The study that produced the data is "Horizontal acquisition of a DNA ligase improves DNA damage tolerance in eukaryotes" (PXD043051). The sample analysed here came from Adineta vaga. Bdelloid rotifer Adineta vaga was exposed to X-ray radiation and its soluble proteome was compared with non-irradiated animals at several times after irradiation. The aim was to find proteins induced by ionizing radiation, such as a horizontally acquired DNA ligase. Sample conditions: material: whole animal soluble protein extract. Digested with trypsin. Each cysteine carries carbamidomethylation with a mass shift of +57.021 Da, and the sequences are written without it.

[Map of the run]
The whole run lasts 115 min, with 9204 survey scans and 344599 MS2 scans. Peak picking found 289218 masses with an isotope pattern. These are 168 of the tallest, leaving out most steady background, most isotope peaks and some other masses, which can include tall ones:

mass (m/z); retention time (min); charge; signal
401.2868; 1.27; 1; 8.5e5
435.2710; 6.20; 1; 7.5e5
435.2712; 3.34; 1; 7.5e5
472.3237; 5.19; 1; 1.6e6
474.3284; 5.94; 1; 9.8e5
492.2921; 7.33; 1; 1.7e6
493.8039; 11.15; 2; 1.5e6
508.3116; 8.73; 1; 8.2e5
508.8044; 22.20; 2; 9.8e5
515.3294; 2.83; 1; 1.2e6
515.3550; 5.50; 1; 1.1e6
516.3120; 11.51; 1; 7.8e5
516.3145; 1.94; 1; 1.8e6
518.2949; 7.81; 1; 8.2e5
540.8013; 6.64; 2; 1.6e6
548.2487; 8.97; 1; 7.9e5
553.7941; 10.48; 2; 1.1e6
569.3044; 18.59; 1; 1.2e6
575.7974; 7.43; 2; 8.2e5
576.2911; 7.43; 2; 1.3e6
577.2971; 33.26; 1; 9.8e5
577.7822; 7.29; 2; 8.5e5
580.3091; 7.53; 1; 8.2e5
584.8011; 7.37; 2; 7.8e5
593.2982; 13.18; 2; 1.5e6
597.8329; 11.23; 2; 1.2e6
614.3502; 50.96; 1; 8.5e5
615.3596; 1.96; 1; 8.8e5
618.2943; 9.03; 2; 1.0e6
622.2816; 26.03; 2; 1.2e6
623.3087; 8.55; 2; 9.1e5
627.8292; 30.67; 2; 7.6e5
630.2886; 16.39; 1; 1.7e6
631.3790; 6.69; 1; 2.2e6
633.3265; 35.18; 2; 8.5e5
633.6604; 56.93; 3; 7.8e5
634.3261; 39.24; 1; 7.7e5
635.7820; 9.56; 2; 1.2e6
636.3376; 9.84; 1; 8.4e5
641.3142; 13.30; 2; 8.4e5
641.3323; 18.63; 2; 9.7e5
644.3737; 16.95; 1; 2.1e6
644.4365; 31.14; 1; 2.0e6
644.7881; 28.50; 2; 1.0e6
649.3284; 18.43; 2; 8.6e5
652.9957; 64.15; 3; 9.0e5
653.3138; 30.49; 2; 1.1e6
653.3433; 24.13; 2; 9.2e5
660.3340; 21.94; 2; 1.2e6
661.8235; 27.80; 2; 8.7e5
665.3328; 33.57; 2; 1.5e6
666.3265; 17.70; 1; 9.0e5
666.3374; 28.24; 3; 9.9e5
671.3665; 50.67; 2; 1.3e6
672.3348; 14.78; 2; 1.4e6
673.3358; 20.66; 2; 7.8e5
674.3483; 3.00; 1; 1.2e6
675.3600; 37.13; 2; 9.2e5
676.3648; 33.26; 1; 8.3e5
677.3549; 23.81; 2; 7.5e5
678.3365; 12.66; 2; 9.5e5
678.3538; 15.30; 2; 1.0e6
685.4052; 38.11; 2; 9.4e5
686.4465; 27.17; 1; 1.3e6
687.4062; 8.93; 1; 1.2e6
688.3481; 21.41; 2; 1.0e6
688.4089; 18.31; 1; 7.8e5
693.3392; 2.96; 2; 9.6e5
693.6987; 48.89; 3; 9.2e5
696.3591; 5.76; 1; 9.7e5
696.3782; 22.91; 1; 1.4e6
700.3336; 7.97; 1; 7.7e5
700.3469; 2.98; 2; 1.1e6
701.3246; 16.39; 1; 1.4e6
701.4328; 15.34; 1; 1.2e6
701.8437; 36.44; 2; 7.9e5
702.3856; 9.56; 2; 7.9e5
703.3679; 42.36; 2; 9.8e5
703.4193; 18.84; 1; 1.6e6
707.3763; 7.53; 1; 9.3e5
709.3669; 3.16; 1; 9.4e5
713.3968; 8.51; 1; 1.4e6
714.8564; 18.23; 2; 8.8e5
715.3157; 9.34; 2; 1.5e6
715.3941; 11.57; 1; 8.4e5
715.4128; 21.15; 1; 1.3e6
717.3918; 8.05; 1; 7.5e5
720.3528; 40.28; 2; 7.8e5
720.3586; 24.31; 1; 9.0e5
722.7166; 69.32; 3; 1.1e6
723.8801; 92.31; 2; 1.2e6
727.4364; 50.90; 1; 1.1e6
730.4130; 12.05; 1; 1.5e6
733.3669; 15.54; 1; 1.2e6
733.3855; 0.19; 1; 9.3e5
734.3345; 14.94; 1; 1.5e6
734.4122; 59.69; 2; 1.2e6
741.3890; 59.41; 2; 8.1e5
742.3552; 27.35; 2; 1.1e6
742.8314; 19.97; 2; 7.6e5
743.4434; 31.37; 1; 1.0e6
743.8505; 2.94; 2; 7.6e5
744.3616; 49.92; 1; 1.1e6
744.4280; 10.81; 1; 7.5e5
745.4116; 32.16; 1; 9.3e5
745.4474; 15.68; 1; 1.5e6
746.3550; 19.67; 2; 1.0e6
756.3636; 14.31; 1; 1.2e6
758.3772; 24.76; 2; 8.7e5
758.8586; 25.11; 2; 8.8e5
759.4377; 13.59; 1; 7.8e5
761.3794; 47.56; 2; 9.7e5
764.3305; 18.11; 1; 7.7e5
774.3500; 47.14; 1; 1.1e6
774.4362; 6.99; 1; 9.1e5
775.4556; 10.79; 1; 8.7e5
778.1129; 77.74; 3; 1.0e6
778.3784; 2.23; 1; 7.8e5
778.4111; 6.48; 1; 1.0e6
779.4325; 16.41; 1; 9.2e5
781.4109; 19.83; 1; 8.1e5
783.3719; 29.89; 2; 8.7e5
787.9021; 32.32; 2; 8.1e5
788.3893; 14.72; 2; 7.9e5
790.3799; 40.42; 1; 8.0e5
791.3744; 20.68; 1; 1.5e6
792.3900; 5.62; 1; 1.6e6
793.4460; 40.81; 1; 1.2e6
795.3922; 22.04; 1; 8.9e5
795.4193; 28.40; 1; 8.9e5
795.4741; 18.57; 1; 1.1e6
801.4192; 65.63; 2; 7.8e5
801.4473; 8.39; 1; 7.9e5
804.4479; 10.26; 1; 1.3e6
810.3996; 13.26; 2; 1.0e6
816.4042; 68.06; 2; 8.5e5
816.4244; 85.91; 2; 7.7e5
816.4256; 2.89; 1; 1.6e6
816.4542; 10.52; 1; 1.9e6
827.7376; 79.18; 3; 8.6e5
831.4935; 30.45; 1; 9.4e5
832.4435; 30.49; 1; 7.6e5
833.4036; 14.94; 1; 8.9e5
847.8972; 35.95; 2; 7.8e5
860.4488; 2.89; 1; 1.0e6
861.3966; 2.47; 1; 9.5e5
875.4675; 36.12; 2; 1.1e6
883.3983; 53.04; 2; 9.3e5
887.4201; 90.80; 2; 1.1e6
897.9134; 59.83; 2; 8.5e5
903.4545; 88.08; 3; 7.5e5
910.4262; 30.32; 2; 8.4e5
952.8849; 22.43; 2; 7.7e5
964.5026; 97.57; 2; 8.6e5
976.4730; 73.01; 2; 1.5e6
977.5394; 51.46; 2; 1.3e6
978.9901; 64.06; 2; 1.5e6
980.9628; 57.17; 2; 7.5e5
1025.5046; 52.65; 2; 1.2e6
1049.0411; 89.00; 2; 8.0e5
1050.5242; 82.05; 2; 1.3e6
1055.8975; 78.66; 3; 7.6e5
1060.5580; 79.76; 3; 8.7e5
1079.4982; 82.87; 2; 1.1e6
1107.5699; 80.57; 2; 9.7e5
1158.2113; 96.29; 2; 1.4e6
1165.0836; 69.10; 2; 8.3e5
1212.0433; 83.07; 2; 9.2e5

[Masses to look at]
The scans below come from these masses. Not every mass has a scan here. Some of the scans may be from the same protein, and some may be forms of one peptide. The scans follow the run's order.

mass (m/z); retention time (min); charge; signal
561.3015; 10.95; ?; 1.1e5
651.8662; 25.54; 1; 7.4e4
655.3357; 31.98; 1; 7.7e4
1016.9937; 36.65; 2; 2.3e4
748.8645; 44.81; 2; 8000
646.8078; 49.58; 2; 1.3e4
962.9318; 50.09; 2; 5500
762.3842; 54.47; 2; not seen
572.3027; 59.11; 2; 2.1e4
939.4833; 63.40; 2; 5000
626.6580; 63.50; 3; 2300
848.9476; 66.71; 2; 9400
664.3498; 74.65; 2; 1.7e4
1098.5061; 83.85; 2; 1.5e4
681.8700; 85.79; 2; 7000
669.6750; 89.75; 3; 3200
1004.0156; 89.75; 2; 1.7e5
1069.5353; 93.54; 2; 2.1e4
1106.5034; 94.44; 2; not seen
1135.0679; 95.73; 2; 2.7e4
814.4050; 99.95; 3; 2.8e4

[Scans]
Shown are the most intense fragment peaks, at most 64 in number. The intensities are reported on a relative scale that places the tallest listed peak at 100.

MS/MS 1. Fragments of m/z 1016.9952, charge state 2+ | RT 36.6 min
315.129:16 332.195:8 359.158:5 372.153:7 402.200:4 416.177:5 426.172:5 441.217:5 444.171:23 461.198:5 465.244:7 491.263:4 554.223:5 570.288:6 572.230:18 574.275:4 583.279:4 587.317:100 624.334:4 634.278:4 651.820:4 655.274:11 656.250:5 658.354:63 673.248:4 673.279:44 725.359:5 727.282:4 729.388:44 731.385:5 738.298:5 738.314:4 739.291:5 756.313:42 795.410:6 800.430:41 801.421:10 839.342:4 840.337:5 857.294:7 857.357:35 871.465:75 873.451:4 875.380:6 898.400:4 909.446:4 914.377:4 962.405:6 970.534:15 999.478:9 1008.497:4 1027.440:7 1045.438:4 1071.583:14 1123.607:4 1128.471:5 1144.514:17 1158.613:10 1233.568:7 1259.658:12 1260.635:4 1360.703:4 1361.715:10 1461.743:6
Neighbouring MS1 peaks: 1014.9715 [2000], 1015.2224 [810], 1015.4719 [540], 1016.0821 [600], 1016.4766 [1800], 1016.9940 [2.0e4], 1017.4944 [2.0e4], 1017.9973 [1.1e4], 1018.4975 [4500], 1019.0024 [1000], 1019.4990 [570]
Matches: not identified

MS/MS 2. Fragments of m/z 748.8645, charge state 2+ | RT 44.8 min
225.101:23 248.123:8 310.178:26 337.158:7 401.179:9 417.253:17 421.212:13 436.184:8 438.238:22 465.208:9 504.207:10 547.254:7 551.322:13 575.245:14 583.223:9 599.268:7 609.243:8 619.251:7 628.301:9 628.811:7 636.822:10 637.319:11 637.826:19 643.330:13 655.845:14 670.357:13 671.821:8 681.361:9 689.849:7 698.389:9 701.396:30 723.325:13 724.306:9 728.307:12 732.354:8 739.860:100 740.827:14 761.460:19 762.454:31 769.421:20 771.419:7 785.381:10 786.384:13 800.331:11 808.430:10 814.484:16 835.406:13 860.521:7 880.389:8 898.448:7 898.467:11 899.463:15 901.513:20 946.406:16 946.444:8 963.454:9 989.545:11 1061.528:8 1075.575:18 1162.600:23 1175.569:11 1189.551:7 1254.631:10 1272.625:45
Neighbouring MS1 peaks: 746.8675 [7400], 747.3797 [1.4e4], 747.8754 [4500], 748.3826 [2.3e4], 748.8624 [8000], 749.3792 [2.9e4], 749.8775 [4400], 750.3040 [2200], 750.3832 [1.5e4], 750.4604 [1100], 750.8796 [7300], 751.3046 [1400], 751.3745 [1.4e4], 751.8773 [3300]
Matches:
- HSPNYEAFLQYK: very high
Protein: Uncharacterized protein (EDS130_LOCUS25615, A0A814WSP3, Adineta ricciae)
Identified fragments:
y2 310.18
y3 438.24
y4 551.32
y5 698.39
y6 769.42
y7 898.47
y8 1061.53
y9 1175.57
y10 1272.63
y10²⁺ 636.82
b2 225.10
b5 599.27
b6 728.31
b8 946.41
y3-NH3 421.21
y5-NH3 681.36
y10-H2O 1254.63
y10-NH3²⁺ 628.30
y11-NH3²⁺ 671.82
precursor-H2O²⁺ 739.86
internal PNYEA 575.25
y10²⁺ M+1 637.32

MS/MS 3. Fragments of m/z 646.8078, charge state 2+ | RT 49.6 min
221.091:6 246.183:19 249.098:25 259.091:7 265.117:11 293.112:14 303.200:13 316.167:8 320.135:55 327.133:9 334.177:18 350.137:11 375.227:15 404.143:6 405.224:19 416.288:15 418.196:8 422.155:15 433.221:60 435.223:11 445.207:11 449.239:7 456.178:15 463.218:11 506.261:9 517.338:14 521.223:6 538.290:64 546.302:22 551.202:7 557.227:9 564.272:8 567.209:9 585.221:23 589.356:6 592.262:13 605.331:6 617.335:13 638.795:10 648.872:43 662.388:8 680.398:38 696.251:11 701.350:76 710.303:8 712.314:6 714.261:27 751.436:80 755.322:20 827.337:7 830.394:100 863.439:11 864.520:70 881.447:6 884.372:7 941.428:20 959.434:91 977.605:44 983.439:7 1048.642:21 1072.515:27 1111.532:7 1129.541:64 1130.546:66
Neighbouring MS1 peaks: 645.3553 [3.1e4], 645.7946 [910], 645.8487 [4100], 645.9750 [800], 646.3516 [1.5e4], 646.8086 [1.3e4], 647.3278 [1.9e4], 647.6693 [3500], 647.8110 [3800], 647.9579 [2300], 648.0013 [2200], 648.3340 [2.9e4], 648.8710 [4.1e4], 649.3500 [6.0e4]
Matches:
- YGLEEYYEVK: very high
Protein: Aldehyde dehydrogenase domain-containing protein (BJG266_LOCUS36102, A0A815J5Q8, Adineta steineri)
Identified fragments:
y2 246.18
y3 375.23
y4 538.29
y5 701.35
y6 830.39
y7 959.43
y8 1072.52
y9 1129.54
b2 221.09
b3 334.18
b4 463.22
b5 592.26
b6 755.32
y7-H2O 941.43
y9-H2O 1111.53
b3-H2O 316.17
b4-H2O 445.21
a4 435.22
internal EEY-H2O 404.14
internal EEY 422.16
internal EYY 456.18
internal EEYY 585.22
y9 M+1 1130.55

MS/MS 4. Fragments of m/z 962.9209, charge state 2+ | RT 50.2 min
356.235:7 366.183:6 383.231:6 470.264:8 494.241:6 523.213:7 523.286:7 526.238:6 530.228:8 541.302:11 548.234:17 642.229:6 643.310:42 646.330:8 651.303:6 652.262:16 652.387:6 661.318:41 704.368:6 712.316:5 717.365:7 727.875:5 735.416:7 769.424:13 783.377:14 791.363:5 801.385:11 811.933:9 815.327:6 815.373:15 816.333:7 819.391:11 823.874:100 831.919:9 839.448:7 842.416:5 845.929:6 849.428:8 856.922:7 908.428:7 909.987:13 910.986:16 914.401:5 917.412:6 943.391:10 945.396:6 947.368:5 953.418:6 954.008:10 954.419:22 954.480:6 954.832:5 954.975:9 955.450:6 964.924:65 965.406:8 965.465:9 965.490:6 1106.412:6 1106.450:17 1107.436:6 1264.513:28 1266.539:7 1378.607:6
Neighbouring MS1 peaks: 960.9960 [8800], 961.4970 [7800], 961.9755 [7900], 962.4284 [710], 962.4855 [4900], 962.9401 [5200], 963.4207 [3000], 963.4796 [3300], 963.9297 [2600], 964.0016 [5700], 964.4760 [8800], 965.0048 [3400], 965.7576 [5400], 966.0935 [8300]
Matches:
- YDPATLSAYQYECDTK: very high
Protein: Reverse transcriptase domain-containing protein (EDS130_LOCUS10581, A0A814AT91, Adineta ricciae)
Identified fragments:
y4 523.21
y5 652.26
y6 815.33
y7 943.39
y8 1106.45
y10 1264.51
y14²⁺ 823.87
b5 548.23
b6 661.32
b8 819.39
y14-NH3²⁺ 815.37
b5-H2O 530.23
b6-H2O 643.31
b8-H2O 801.39
precursor-NH3²⁺ 954.42
internal PATL 383.23
internal PATLS 470.26
internal PATLSA 541.30

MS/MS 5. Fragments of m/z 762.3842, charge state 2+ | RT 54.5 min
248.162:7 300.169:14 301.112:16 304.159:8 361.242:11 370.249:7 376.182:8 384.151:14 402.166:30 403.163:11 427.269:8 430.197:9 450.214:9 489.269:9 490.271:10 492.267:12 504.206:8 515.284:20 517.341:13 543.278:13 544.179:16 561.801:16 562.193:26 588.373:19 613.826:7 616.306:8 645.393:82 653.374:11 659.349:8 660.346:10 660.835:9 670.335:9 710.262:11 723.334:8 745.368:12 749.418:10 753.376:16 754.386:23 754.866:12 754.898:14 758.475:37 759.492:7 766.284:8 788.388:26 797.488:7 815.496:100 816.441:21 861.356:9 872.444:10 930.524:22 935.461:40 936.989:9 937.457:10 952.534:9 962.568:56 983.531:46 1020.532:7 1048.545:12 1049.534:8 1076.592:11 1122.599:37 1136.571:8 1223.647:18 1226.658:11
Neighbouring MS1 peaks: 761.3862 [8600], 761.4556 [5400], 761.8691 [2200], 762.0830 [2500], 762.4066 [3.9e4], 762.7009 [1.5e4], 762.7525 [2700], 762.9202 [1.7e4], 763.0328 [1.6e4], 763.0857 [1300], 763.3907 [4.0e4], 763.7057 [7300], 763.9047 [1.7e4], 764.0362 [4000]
Matches:
- ANDTCFGLGAGVITK: very high
Protein: Aldehyde dehydrogenase domain-containing protein (BJG266_LOCUS36102, A0A815J5Q8, Adineta steineri)
Identified fragments:
y2 248.16
y3 361.24
y5 517.34
y6 588.37
y7 645.39
y8 758.48
y9 815.50
y10 962.57
y11 1122.60
y11²⁺ 561.80
y12 1223.65
b3 301.11
b4 402.17
b5 562.19
b7 766.28
y9-H2O 797.49
y13-H2O²⁺ 660.84
b4-H2O 384.15
b5-H2O 544.18
b8-H2O 861.36
precursor-H2O²⁺ 753.38

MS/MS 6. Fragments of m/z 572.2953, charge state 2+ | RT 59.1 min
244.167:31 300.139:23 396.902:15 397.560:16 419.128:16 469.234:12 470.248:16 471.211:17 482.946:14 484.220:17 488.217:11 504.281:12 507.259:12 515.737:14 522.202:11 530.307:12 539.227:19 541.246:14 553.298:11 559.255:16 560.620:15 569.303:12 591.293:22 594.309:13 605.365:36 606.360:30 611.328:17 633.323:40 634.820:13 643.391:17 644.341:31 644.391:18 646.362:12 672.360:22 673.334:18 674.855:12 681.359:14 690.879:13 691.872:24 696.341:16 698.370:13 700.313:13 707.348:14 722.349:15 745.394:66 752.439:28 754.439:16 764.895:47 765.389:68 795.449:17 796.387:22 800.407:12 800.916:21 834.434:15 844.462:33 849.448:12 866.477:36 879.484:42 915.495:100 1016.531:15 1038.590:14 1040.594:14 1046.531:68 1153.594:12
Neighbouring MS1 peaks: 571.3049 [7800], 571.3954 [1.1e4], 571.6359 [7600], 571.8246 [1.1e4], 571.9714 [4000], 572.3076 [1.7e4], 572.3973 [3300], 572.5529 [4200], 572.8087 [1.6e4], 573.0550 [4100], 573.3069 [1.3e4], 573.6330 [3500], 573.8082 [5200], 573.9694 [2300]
Matches:
- PMAVDWSLPK: very high
Protein: RRM domain-containing protein (EDS130_LOCUS8744, A0A813XXJ9, Adineta ricciae)
Identified fragments:
y2 244.17
y6 745.39
y7 844.46
y8 915.50
y9 1046.53
b3 300.14
b6 700.31
internal VDWS 488.22

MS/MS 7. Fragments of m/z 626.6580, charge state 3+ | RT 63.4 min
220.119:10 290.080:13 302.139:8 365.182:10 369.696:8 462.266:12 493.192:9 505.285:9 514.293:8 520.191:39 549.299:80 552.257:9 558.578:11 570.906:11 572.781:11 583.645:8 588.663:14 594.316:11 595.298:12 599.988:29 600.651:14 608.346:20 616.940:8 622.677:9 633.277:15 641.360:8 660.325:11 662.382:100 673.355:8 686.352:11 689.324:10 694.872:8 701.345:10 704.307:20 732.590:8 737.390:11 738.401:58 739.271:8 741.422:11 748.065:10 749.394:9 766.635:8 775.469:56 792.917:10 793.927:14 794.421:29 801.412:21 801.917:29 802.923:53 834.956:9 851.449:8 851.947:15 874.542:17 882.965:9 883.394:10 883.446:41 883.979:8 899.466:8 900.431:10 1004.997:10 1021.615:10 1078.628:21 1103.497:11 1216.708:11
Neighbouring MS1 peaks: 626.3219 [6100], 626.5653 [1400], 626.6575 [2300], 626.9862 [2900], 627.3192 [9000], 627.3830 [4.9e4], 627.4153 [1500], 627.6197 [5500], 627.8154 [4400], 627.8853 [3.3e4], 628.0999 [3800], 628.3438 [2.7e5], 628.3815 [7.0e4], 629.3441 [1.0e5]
Matches:
- ICEPYHGFVILSTVSR: low
- LCEPYHGFVILSTVSR: low
Protein: Uncharacterized protein (EDS130_LOCUS25615, A0A814WSP3, Adineta ricciae)
Identified fragments, taking the likeliest candidate:
y4 462.27
y5 549.30
y6 662.38
y7 775.47
y8 874.54
y9 1021.62
y10 1078.63
y11²⁺ 608.35
y13²⁺ 738.40
y14²⁺ 802.92
b9 1103.50
b9²⁺ 552.26
y14-H2O²⁺ 793.93
y14-NH3²⁺ 794.42
internal CE 290.08
internal PYHGFV 701.35

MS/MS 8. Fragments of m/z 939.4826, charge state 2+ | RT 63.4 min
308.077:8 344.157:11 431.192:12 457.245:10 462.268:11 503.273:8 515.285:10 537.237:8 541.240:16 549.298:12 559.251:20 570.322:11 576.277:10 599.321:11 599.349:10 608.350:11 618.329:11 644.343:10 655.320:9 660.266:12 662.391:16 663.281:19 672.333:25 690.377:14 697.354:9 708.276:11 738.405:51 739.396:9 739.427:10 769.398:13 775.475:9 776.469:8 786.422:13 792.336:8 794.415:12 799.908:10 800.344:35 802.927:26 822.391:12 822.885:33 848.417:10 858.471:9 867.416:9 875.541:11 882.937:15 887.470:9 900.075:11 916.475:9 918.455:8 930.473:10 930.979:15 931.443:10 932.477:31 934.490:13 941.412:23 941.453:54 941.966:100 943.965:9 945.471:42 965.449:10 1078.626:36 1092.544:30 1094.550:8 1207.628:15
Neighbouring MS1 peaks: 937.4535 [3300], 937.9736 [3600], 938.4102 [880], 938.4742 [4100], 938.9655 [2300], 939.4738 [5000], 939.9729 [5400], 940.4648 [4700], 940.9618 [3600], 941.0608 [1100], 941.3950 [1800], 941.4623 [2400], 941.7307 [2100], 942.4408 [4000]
Matches:
- ICEPYHGFVILSTVSR: low
- LCEPYHGFVILSTVSR: low
Protein: Uncharacterized protein (EDS130_LOCUS25615, A0A814WSP3, Adineta ricciae)
Identified fragments, taking the likeliest candidate:
y4 462.27
y5 549.30
y6 662.39
y7 775.48
y10 1078.63
y11²⁺ 608.35
y13²⁺ 738.41
y14²⁺ 802.93
y15²⁺ 882.94
b5 663.28
b6 800.34
y11-H2O²⁺ 599.35
y14-NH3²⁺ 794.42
b14-H2O²⁺ 799.91
precursor-H2O²⁺ 930.47
precursor-NH3²⁺ 930.98

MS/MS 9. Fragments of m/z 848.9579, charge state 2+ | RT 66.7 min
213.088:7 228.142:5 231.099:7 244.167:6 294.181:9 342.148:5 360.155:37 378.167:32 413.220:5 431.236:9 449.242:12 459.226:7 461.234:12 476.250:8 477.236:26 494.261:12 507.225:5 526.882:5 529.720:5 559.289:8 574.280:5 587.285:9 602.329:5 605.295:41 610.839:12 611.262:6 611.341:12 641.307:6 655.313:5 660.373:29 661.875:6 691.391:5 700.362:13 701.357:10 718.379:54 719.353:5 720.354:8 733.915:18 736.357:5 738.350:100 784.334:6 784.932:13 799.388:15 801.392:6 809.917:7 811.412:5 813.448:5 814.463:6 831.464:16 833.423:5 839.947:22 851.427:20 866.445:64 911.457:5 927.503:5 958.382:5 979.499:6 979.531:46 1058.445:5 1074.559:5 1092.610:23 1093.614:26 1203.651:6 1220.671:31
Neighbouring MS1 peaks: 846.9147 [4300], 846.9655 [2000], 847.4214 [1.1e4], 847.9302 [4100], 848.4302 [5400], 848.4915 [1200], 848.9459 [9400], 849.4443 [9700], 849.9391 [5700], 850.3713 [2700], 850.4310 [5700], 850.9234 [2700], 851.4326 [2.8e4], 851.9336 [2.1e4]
Matches:
- ETFVQIIKPSMEFK: very high
Protein: Uncharacterized protein (EDS130_LOCUS25615, A0A814WSP3, Adineta ricciae)
Identified fragments:
y2 294.18
y6 738.35
y7 866.45
y8 979.53
y9 1092.61
y10 1220.67
y10²⁺ 610.84
y11²⁺ 660.37
y12²⁺ 733.92
b2 231.10
b3 378.17
b4 477.24
b5 605.30
b6 718.38
b7 831.46
y10-NH3 1203.65
y10-NH3²⁺ 602.33
b2-H2O 213.09
b3-H2O 360.16
b4-H2O 459.23
b5-H2O 587.29
b6-H2O 700.36
b6-NH3 701.36
b7-H2O 813.45
a4 449.24
precursor-H2O²⁺ 839.95
internal TFVQ 476.25
y10²⁺ M+1 611.34
y9 M+1 1093.61

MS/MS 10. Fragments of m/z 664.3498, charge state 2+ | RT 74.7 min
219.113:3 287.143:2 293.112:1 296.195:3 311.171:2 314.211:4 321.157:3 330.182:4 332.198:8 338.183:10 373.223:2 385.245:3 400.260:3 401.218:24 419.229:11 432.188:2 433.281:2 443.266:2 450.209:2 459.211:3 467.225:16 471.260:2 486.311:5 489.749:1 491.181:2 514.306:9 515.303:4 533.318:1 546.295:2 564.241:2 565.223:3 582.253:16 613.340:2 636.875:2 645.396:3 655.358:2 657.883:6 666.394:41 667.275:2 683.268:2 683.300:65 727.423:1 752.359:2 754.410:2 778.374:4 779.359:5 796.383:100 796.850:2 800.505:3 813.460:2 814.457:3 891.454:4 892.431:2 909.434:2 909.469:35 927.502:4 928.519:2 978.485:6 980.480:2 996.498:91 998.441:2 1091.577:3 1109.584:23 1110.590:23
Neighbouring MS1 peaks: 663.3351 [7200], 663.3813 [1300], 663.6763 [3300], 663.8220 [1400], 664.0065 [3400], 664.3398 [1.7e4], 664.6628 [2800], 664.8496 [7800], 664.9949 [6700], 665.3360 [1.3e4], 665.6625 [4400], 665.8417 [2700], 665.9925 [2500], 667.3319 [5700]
Matches:
- AFLSILTDEYR: very high
Protein: EF-hand domain-containing protein (EDS130_LOCUS35087, A0A815JSK1, Adineta ricciae)
Identified fragments:
y2 338.18
y3 467.23
y4 582.25
y5 683.30
y6 796.38
y7 909.47
y8 996.50
y9 1109.58
b2 219.11
b3 332.20
b4 419.23
b6 645.40
y2-NH3 321.16
y4-H2O 564.24
y4-NH3 565.22
y6-H2O 778.37
y6-NH3 779.36
y7-H2O 891.45
y8-H2O 978.49
y8-H2O²⁺ 489.75
y9-H2O 1091.58
y9-H2O²⁺ 546.30
b4-H2O 401.22
b5-H2O 514.31
internal EY 293.11
internal LTDE 459.21
y9 M+1 1110.59

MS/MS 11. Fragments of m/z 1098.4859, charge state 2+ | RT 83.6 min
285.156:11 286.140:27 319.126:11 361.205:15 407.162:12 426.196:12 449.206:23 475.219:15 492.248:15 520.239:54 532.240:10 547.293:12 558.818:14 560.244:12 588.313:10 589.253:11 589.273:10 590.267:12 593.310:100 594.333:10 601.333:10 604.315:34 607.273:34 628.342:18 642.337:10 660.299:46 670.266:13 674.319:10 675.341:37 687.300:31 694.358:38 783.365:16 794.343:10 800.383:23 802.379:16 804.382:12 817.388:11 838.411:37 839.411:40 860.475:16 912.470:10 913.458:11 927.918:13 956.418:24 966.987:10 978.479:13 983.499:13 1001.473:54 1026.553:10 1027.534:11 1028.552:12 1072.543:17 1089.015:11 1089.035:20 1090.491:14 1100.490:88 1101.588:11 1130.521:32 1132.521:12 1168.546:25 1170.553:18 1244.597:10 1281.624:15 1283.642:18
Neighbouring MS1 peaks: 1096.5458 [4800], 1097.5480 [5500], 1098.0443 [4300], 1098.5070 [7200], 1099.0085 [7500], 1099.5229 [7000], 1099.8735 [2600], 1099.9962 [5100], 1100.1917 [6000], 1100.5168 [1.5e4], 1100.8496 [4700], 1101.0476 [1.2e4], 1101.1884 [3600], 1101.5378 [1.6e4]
Matches:
- GDINLSADCMDYYAGWVDK as its M+3 isotope: low
- GDIN[Deamidated]LSADCMDYYAGWVDK as its M+2 isotope: very low
Protein: Aldehyde dehydrogenase domain-containing protein (BJG266_LOCUS36102, A0A815J5Q8, Adineta steineri), if the peptide is right
Identified fragments, taking the likeliest candidate:
y3 361.21
y4 547.29
y5 604.32
y6 675.34
y7 838.41
y8 1001.47
b3 286.14
y7 M+1 839.41

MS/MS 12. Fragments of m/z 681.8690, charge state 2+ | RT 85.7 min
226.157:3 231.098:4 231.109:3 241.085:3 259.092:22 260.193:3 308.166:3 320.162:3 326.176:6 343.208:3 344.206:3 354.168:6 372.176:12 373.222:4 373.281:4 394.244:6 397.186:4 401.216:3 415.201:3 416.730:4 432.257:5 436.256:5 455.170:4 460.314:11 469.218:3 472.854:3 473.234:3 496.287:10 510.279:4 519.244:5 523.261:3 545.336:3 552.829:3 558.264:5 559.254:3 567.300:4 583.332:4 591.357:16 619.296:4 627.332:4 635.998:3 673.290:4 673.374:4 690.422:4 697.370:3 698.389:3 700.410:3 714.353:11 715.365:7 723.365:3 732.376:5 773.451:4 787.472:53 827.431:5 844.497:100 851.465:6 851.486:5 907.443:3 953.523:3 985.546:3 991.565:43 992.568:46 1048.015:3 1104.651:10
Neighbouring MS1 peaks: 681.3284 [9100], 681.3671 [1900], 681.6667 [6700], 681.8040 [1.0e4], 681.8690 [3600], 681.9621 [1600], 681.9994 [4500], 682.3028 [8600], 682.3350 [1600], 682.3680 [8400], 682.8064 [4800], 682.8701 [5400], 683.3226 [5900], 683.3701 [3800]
Matches:
- EEIFGPVMSILK: moderate
- EEIFGPVMSLLK: very low
Protein: Aldehyde dehydrogenase domain-containing protein (BJG266_LOCUS36102, A0A815J5Q8, Adineta steineri)
Identified fragments, taking the likeliest candidate:
y2 260.19
y3 373.28
y4 460.31
y5 591.36
y6 690.42
y7 787.47
y7²⁺ 394.24
y8 844.50
y9 991.57
y9²⁺ 496.29
y10 1104.65
y10²⁺ 552.83
b2 259.09
b3 372.18
b4 519.24
b2-H2O 241.09
b3-H2O 354.17
a2 231.10
internal FGPV 401.22
internal PVMS 415.20
y9 M+1 992.57

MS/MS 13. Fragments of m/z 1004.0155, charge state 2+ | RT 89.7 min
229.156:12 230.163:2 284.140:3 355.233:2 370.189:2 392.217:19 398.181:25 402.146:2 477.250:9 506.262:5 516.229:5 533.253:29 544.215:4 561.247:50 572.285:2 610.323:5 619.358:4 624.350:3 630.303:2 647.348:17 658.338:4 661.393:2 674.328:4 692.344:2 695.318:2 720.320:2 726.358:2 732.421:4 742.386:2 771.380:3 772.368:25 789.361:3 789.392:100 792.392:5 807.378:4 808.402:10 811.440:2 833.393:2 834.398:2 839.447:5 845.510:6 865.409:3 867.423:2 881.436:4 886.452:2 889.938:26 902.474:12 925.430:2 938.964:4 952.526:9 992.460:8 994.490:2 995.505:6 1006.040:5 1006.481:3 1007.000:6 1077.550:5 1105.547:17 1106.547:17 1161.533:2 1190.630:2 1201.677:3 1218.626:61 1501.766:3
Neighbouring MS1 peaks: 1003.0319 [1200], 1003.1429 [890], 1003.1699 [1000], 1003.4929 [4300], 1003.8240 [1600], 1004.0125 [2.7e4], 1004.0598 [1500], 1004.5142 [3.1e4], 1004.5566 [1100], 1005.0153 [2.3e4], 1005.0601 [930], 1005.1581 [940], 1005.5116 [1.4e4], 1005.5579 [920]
Matches:
- HEPIGICGQIIPWNYPI: very high
Protein: Aldehyde dehydrogenase domain-containing protein (BJG266_LOCUS36102, A0A815J5Q8, Adineta steineri)
Identified fragments:
y2 229.16
y3 392.22
y4 506.26
y5 692.34
y6 789.39
y7 902.47
b4 477.25
b6 647.35
b7 807.38
b9 992.46
b10 1105.55
b11 1218.63
b12²⁺ 658.34
b13 1501.77
b14²⁺ 808.40
b15²⁺ 889.94
y6-NH3 772.37
b7-H2O 789.36
b13-H2O²⁺ 742.39
b15-NH3²⁺ 881.44
a6 619.36
a10 1077.55
a11 1190.63
precursor-NH3²⁺ 995.51
internal PW 284.14
internal QII 355.23
internal PWN 398.18
internal PWNY 561.25
b10 M+1 1106.55

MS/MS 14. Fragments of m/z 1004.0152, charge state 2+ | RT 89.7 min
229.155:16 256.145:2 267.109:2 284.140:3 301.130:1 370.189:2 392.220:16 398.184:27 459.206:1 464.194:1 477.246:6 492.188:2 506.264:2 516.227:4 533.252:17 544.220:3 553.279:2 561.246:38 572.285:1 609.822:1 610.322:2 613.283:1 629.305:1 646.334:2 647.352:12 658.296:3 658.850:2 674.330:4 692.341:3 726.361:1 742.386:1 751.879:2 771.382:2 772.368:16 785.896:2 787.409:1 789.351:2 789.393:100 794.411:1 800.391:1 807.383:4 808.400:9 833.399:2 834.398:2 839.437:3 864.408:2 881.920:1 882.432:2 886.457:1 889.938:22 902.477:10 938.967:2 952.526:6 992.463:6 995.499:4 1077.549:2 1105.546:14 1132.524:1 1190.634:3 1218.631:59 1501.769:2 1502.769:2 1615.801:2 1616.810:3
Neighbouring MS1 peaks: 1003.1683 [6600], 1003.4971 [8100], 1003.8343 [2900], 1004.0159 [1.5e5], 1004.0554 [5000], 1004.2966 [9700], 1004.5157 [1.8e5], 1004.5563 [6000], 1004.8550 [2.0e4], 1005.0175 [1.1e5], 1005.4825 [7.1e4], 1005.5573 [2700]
The same precursor as scan 13 and at about the same time. Recurring here: scan 13's b14²⁺, b15²⁺, y2, y3, y4, y5, y6 and y7.
Matches:
- HEPIGICGQIIPWNYPI: very high
Protein: Aldehyde dehydrogenase domain-containing protein (BJG266_LOCUS36102, A0A815J5Q8, Adineta steineri)
Identified fragments:
y2 229.16
y3 392.22
y4 506.26
y5 692.34
y6 789.39
y7 902.48
b2 267.11
b4 477.25
b6 647.35
b7 807.38
b8 864.41
b9 992.46
b10 1105.55
b10²⁺ 553.28
b11 1218.63
b11²⁺ 609.82
b13 1501.77
b14 1615.80
b14²⁺ 808.40
b15²⁺ 889.94
y6-NH3 772.37
b13-H2O²⁺ 742.39
a10 1077.55
a11 1190.63
precursor-NH3²⁺ 995.50
internal PW-CO 256.15
internal PW 284.14
internal WN 301.13
internal PWN 398.18
internal WNY 464.19
internal PWNY 561.25
internal PWNYP 658.30
b13 M+1 1502.77
b14 M+1 1616.81

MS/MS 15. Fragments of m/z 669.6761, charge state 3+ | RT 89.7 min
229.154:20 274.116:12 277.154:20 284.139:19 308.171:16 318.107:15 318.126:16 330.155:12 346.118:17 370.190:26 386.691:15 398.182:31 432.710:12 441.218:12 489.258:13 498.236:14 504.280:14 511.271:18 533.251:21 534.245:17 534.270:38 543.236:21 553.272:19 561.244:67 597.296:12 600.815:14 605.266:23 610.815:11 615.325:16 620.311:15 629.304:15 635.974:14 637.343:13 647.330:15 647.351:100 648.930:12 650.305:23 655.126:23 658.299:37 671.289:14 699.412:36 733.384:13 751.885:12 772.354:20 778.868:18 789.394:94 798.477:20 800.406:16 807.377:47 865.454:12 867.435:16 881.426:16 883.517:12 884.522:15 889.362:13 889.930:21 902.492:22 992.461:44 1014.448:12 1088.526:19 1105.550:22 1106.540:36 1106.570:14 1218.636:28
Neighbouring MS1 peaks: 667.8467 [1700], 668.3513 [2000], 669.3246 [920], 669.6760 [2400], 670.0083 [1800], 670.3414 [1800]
The same neutral mass as scan 14, at another charge and at about the same time. Shared peaks include that scan's b9, b10, b10²⁺, b11, b15²⁺, y2, y6 and y7.
Matches:
- HEPIGICGQIIPWNYPI: very high
Protein: Aldehyde dehydrogenase domain-containing protein (BJG266_LOCUS36102, A0A815J5Q8, Adineta steineri)
Identified fragments:
y2 229.15
y6 789.39
y7 902.49
b5 534.27
b6 647.35
b7 807.38
b8²⁺ 432.71
b9 992.46
b10 1105.55
b10²⁺ 553.27
b11 1218.64
b15²⁺ 889.93
y6-NH3 772.35
b10-NH3 1088.53
b11-H2O²⁺ 600.82
b15-NH3²⁺ 881.43
internal CGQ 346.12
internal PWN 398.18
internal IPWN 511.27
internal PWNY 561.24
internal PWNYP 658.30

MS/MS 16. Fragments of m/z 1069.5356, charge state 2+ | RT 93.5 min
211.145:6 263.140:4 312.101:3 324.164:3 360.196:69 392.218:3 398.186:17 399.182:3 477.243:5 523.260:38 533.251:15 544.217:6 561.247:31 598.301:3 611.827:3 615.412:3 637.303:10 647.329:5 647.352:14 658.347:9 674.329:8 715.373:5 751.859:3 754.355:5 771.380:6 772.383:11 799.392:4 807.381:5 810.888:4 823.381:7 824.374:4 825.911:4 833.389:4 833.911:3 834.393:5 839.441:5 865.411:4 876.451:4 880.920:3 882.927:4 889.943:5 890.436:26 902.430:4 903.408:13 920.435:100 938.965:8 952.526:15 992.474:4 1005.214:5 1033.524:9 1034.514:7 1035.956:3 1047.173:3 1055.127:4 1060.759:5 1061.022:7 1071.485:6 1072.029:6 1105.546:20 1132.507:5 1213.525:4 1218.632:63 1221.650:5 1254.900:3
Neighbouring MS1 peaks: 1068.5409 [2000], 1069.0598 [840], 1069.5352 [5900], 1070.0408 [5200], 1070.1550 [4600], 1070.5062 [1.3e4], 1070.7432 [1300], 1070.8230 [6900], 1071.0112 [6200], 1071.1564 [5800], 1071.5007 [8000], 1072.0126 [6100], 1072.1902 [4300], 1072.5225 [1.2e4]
Against scan 13, this peptide measures about 131.04 Da heavier. The peaks in common include scan 13's b4, b6, b7, b10, b11, b12²⁺ and b15²⁺. Moved by the same mass: that scan's y2 to 360.20 (y3 here), y3 to 523.26 (y4 here), y4 to 637.30 (y5 here), y5 to 823.38 (y6 here), y6 to 920.44 (y7 here).
Matches:
- HEPIGICGQIIPWNYPIM: very high
Protein: Aldehyde dehydrogenase domain-containing protein (BJG266_LOCUS36102, A0A815J5Q8, Adineta steineri)
Identified fragments:
y2 263.14
y3 360.20
y4 523.26
y5 637.30
y6 823.38
y7 920.44
y8 1033.52
b4 477.24
b6 647.35
b7 807.38
b10 1105.55
b11 1218.63
b12²⁺ 658.35
b15²⁺ 889.94
y7-NH3 903.41
precursor-NH3²⁺ 1061.02
internal PI 211.15
internal PWN 398.19
internal PWNY 561.25
internal PIGICG 598.30
internal PWNYPI 771.38

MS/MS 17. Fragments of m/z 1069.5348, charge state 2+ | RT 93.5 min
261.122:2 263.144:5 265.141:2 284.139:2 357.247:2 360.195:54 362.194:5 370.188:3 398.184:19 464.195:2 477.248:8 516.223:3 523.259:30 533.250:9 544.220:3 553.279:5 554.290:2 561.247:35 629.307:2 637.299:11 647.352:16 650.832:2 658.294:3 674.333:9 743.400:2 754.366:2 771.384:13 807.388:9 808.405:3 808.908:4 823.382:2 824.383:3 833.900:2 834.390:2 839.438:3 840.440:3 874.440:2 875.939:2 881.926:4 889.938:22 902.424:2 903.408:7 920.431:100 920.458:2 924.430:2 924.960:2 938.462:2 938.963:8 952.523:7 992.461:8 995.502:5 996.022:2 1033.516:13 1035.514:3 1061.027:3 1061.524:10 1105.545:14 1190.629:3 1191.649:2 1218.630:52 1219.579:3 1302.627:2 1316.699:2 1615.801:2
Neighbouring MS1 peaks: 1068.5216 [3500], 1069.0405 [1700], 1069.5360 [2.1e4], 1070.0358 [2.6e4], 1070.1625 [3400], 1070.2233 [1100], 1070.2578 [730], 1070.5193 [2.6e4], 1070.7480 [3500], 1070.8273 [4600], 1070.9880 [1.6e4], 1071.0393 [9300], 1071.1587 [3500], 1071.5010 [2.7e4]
The same precursor as scan 16 and at about the same time. The peaks in common include that scan's b15²⁺, y2, y3, y4, y5, y6, y7 and y8.
Matches:
- HEPIGICGQIIPWNYPIM: very high
Protein: Aldehyde dehydrogenase domain-containing protein (BJG266_LOCUS36102, A0A815J5Q8, Adineta steineri)
Identified fragments:
y2 263.14
y3 360.20
y4 523.26
y5 637.30
y6 823.38
y7 920.43
y8 1033.52
b4 477.25
b6 647.35
b7 807.39
b9 992.46
b10 1105.55
b10²⁺ 553.28
b11 1218.63
b14 1615.80
b14²⁺ 808.41
b15²⁺ 889.94
b16²⁺ 938.46
y7-NH3 903.41
a11 1190.63
precursor-NH3²⁺ 1061.03
internal YP 261.12
internal PW 284.14
internal PWN 398.18
internal WNY 464.20
internal PWNY 561.25
internal PWNYP 658.29
internal PWNYPI 771.38
b14²⁺ M+1 808.91

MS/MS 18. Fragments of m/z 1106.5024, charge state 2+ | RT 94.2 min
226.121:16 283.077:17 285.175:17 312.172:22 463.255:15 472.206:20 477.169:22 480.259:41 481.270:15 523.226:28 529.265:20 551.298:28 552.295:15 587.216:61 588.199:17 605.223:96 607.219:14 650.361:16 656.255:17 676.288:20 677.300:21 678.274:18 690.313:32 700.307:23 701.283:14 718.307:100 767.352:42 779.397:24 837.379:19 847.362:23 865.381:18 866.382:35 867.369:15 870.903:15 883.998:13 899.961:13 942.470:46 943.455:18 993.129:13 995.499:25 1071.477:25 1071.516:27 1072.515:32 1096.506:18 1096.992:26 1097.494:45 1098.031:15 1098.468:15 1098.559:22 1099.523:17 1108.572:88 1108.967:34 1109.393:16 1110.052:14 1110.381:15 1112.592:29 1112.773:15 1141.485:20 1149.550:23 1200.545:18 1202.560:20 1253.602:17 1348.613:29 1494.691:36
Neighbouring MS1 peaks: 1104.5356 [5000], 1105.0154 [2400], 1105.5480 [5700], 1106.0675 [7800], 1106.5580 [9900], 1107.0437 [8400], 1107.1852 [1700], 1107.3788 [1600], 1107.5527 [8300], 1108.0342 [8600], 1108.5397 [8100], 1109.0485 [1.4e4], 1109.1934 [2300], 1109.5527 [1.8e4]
Matches:
- ETMDQIFFEEYEVASFAR: very high
Protein: a variant or close relative of Reverse transcriptase domain-containing protein (EDS130_LOCUS10581, A0A814AT91, Adineta ricciae)
Identified fragments:
y4 480.26
y5 551.30
y6 650.36
y7 779.40
y8 942.47
y9 1071.52
y10 1200.55
y12 1494.69
b4 477.17
b5 605.22
b6 718.31
b7 865.38
b9 1141.49
b5-H2O 587.22
b5-NH3 588.20
b6-H2O 700.31
b6-NH3 701.28
b7-H2O 847.36
a6 690.31
a7 837.38
precursor-H2O²⁺ 1097.49
y9 M+1 1072.52

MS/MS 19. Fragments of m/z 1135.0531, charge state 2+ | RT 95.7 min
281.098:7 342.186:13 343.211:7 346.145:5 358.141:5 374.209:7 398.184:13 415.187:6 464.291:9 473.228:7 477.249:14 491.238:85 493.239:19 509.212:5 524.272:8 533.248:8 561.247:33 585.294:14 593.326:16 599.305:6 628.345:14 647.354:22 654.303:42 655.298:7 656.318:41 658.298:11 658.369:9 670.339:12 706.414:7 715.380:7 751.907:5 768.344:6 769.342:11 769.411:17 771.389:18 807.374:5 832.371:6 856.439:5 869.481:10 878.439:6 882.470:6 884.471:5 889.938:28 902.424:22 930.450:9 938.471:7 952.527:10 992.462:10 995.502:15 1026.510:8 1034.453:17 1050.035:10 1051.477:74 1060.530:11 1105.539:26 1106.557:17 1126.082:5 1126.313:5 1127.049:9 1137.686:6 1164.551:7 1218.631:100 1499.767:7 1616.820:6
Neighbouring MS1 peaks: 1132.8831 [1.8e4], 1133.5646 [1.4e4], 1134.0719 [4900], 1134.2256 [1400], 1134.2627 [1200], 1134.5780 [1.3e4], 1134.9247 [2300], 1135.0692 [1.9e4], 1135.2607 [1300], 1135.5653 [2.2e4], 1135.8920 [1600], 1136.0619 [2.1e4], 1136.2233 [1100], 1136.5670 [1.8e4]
Relative to scan 16, the neutral mass is about 131.04 Da heavier. Shared peaks include scan 16's b4, b6, b7, b10, b11 and b15²⁺. Moved by the same mass: that scan's y3 to 491.24 (y4 here), y4 to 654.30 (y5 here), y5 to 768.34 (y6 here), y7 to 1051.48 (y8 here), y8 to 1164.55 (y9 here).
Matches:
- HEPIGICGQIIPWNYPIMM: very high
Protein: Aldehyde dehydrogenase domain-containing protein (BJG266_LOCUS36102, A0A815J5Q8, Adineta steineri)
Identified fragments:
y2 281.10
y4 491.24
y5 654.30
y6 768.34
y8 1051.48
y9 1164.55
b4 477.25
b6 647.35
b7 807.37
b9 992.46
b10 1105.54
b11 1218.63
b15²⁺ 889.94
b16²⁺ 938.47
b18²⁺ 1060.53
y4-H2O 473.23
y8-NH3 1034.45
b3-H2O 346.15
internal PIM 342.19
internal YPI 374.21
internal PWN 398.18
internal PWNY 561.25
internal PWNYP 658.30
internal PWNYPI 771.39

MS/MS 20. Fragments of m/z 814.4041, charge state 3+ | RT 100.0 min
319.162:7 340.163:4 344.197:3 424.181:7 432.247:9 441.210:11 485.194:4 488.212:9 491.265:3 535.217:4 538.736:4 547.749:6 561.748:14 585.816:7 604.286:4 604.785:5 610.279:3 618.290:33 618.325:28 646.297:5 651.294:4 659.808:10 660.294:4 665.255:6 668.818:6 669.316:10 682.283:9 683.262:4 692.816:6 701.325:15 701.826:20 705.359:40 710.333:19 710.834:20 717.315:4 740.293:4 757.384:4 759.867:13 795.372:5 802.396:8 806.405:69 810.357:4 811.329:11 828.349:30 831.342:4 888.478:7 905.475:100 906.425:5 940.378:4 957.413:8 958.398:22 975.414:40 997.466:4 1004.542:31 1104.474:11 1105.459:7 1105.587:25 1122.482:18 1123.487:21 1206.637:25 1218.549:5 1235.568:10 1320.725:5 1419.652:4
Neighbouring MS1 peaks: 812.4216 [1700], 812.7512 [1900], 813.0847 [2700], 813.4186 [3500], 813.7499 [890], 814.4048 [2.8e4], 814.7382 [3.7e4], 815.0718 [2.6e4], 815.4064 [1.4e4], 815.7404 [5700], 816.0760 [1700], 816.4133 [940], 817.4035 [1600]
Matches:
- VGDKGYFIQPTIFSDVQDHM[Oxidation]K: low
Protein: Aldehyde dehydrogenase domain-containing protein (BJG266_LOCUS36102, A0A815J5Q8, Adineta steineri), if the peptide is right
Identified fragments:
y8 975.41
y8²⁺ 488.21
y9 1122.48
y9²⁺ 561.75
y10 1235.57
y10²⁺ 618.29
y11²⁺ 668.82
b10 1105.59
b11 1206.64
y8-H2O 957.41
y8-NH3 958.40
y9-H2O 1104.47
y9-NH3 1105.46
y10-NH3 1218.55
y11-H2O²⁺ 659.81
y11-NH3²⁺ 660.29
b18-NH3²⁺ 997.47
y9 M+1 1123.49

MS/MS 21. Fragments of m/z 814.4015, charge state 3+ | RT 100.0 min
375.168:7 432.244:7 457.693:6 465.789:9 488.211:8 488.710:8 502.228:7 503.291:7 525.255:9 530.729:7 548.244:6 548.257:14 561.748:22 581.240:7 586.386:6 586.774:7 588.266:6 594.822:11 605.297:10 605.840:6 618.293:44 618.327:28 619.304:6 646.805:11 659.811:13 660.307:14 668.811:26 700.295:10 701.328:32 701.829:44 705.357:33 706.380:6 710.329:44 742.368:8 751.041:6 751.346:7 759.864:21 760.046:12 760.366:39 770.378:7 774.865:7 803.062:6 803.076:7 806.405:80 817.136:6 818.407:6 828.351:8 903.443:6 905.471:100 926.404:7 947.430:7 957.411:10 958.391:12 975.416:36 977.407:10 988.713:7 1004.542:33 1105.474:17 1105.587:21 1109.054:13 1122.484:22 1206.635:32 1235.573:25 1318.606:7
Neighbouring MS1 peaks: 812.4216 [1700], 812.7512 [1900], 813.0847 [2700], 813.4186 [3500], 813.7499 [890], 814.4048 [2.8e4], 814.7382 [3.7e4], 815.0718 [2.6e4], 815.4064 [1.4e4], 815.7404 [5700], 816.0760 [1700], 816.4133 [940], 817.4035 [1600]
Matches:
- VGDKGYFIQPTIFSDVQDHM[Oxidation]K: low
Protein: Aldehyde dehydrogenase domain-containing protein (BJG266_LOCUS36102, A0A815J5Q8, Adineta steineri), if the peptide is right
Identified fragments:
y8 975.42
y8²⁺ 488.21
y9 1122.48
y9²⁺ 561.75
y10 1235.57
y10²⁺ 618.29
y11²⁺ 668.81
b10 1105.59
b11 1206.64
y8-H2O 957.41
y8-NH3 958.39
y9-NH3 1105.47
y11-H2O 1318.61
y11-H2O²⁺ 659.81
y11-NH3²⁺ 660.31
y8²⁺ M+1 488.71

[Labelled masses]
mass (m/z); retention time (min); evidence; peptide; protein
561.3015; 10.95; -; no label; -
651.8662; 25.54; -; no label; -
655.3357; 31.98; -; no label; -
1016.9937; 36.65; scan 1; no label; -
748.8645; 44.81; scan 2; HSPNYEAFLQYK; Uncharacterized protein (A0A814WSP3)
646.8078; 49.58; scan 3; YGLEEYYEVK; Aldehyde dehydrogenase domain-containing protein (A0A815J5Q8)
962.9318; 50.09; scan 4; YDPATLSAYQYECDTK; Reverse transcriptase domain-containing protein (A0A814AT91)
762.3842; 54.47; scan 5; ANDTCFGLGAGVITK; Aldehyde dehydrogenase domain-containing protein (A0A815J5Q8)
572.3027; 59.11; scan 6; PMAVDWSLPK; RRM domain-containing protein (A0A813XXJ9)
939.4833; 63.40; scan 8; ICEPYHGFVILSTVSR (I or L uncertain); Uncharacterized protein (A0A814WSP3)
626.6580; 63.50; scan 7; ICEPYHGFVILSTVSR (I or L uncertain); Uncharacterized protein (A0A814WSP3)
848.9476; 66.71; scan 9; ETFVQIIKPSMEFK; Uncharacterized protein (A0A814WSP3)
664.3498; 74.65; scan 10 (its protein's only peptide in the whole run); AFLSILTDEYR; EF-hand domain-containing protein (A0A815JSK1) (rests on one peptide)
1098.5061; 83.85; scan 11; GDINLSADCMDYYAGWVDK as its M+3 isotope (uncertain); Aldehyde dehydrogenase domain-containing protein (A0A815J5Q8), if the peptide is right
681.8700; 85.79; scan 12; EEIFGPVMSILK (I or L uncertain); Aldehyde dehydrogenase domain-containing protein (A0A815J5Q8)
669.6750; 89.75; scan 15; HEPIGICGQIIPWNYPI; Aldehyde dehydrogenase domain-containing protein (A0A815J5Q8)
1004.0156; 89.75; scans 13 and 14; HEPIGICGQIIPWNYPI; Aldehyde dehydrogenase domain-containing protein (A0A815J5Q8)
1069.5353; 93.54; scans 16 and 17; HEPIGICGQIIPWNYPIM; Aldehyde dehydrogenase domain-containing protein (A0A815J5Q8)
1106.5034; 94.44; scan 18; ETMDQIFFEEYEVASFAR; a variant or close relative of Reverse transcriptase domain-containing protein (A0A814AT91)
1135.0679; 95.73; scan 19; HEPIGICGQIIPWNYPIMM; Aldehyde dehydrogenase domain-containing protein (A0A815J5Q8)
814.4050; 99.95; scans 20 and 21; VGDKGYFIQPTIFSDVQDHM[Oxidation]K (uncertain); Aldehyde dehydrogenase domain-containing protein (A0A815J5Q8), if the peptide is right

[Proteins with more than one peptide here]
- Scans 2, 7, 8 and 9: 3 peptides of Uncharacterized protein (EDS130_LOCUS25615, A0A814WSP3, Adineta ricciae). These scans cover residues 81-122 of its 405 residues.
- Scans 3, 5, 12, 13, 14, 15, 16, 17 and 19: 6 peptides of Aldehyde dehydrogenase domain-containing protein (BJG266_LOCUS36102, A0A815J5Q8, Adineta steineri). These scans cover residues 143-161, 385-396, 407-421 and 467-476 of its 483 residues. Scans 11, 20 and 21 may belong here too.
- Scans 4 and 18: 2 peptides of Reverse transcriptase domain-containing protein (EDS130_LOCUS10581, A0A814AT91, Adineta ricciae) or of its close relatives.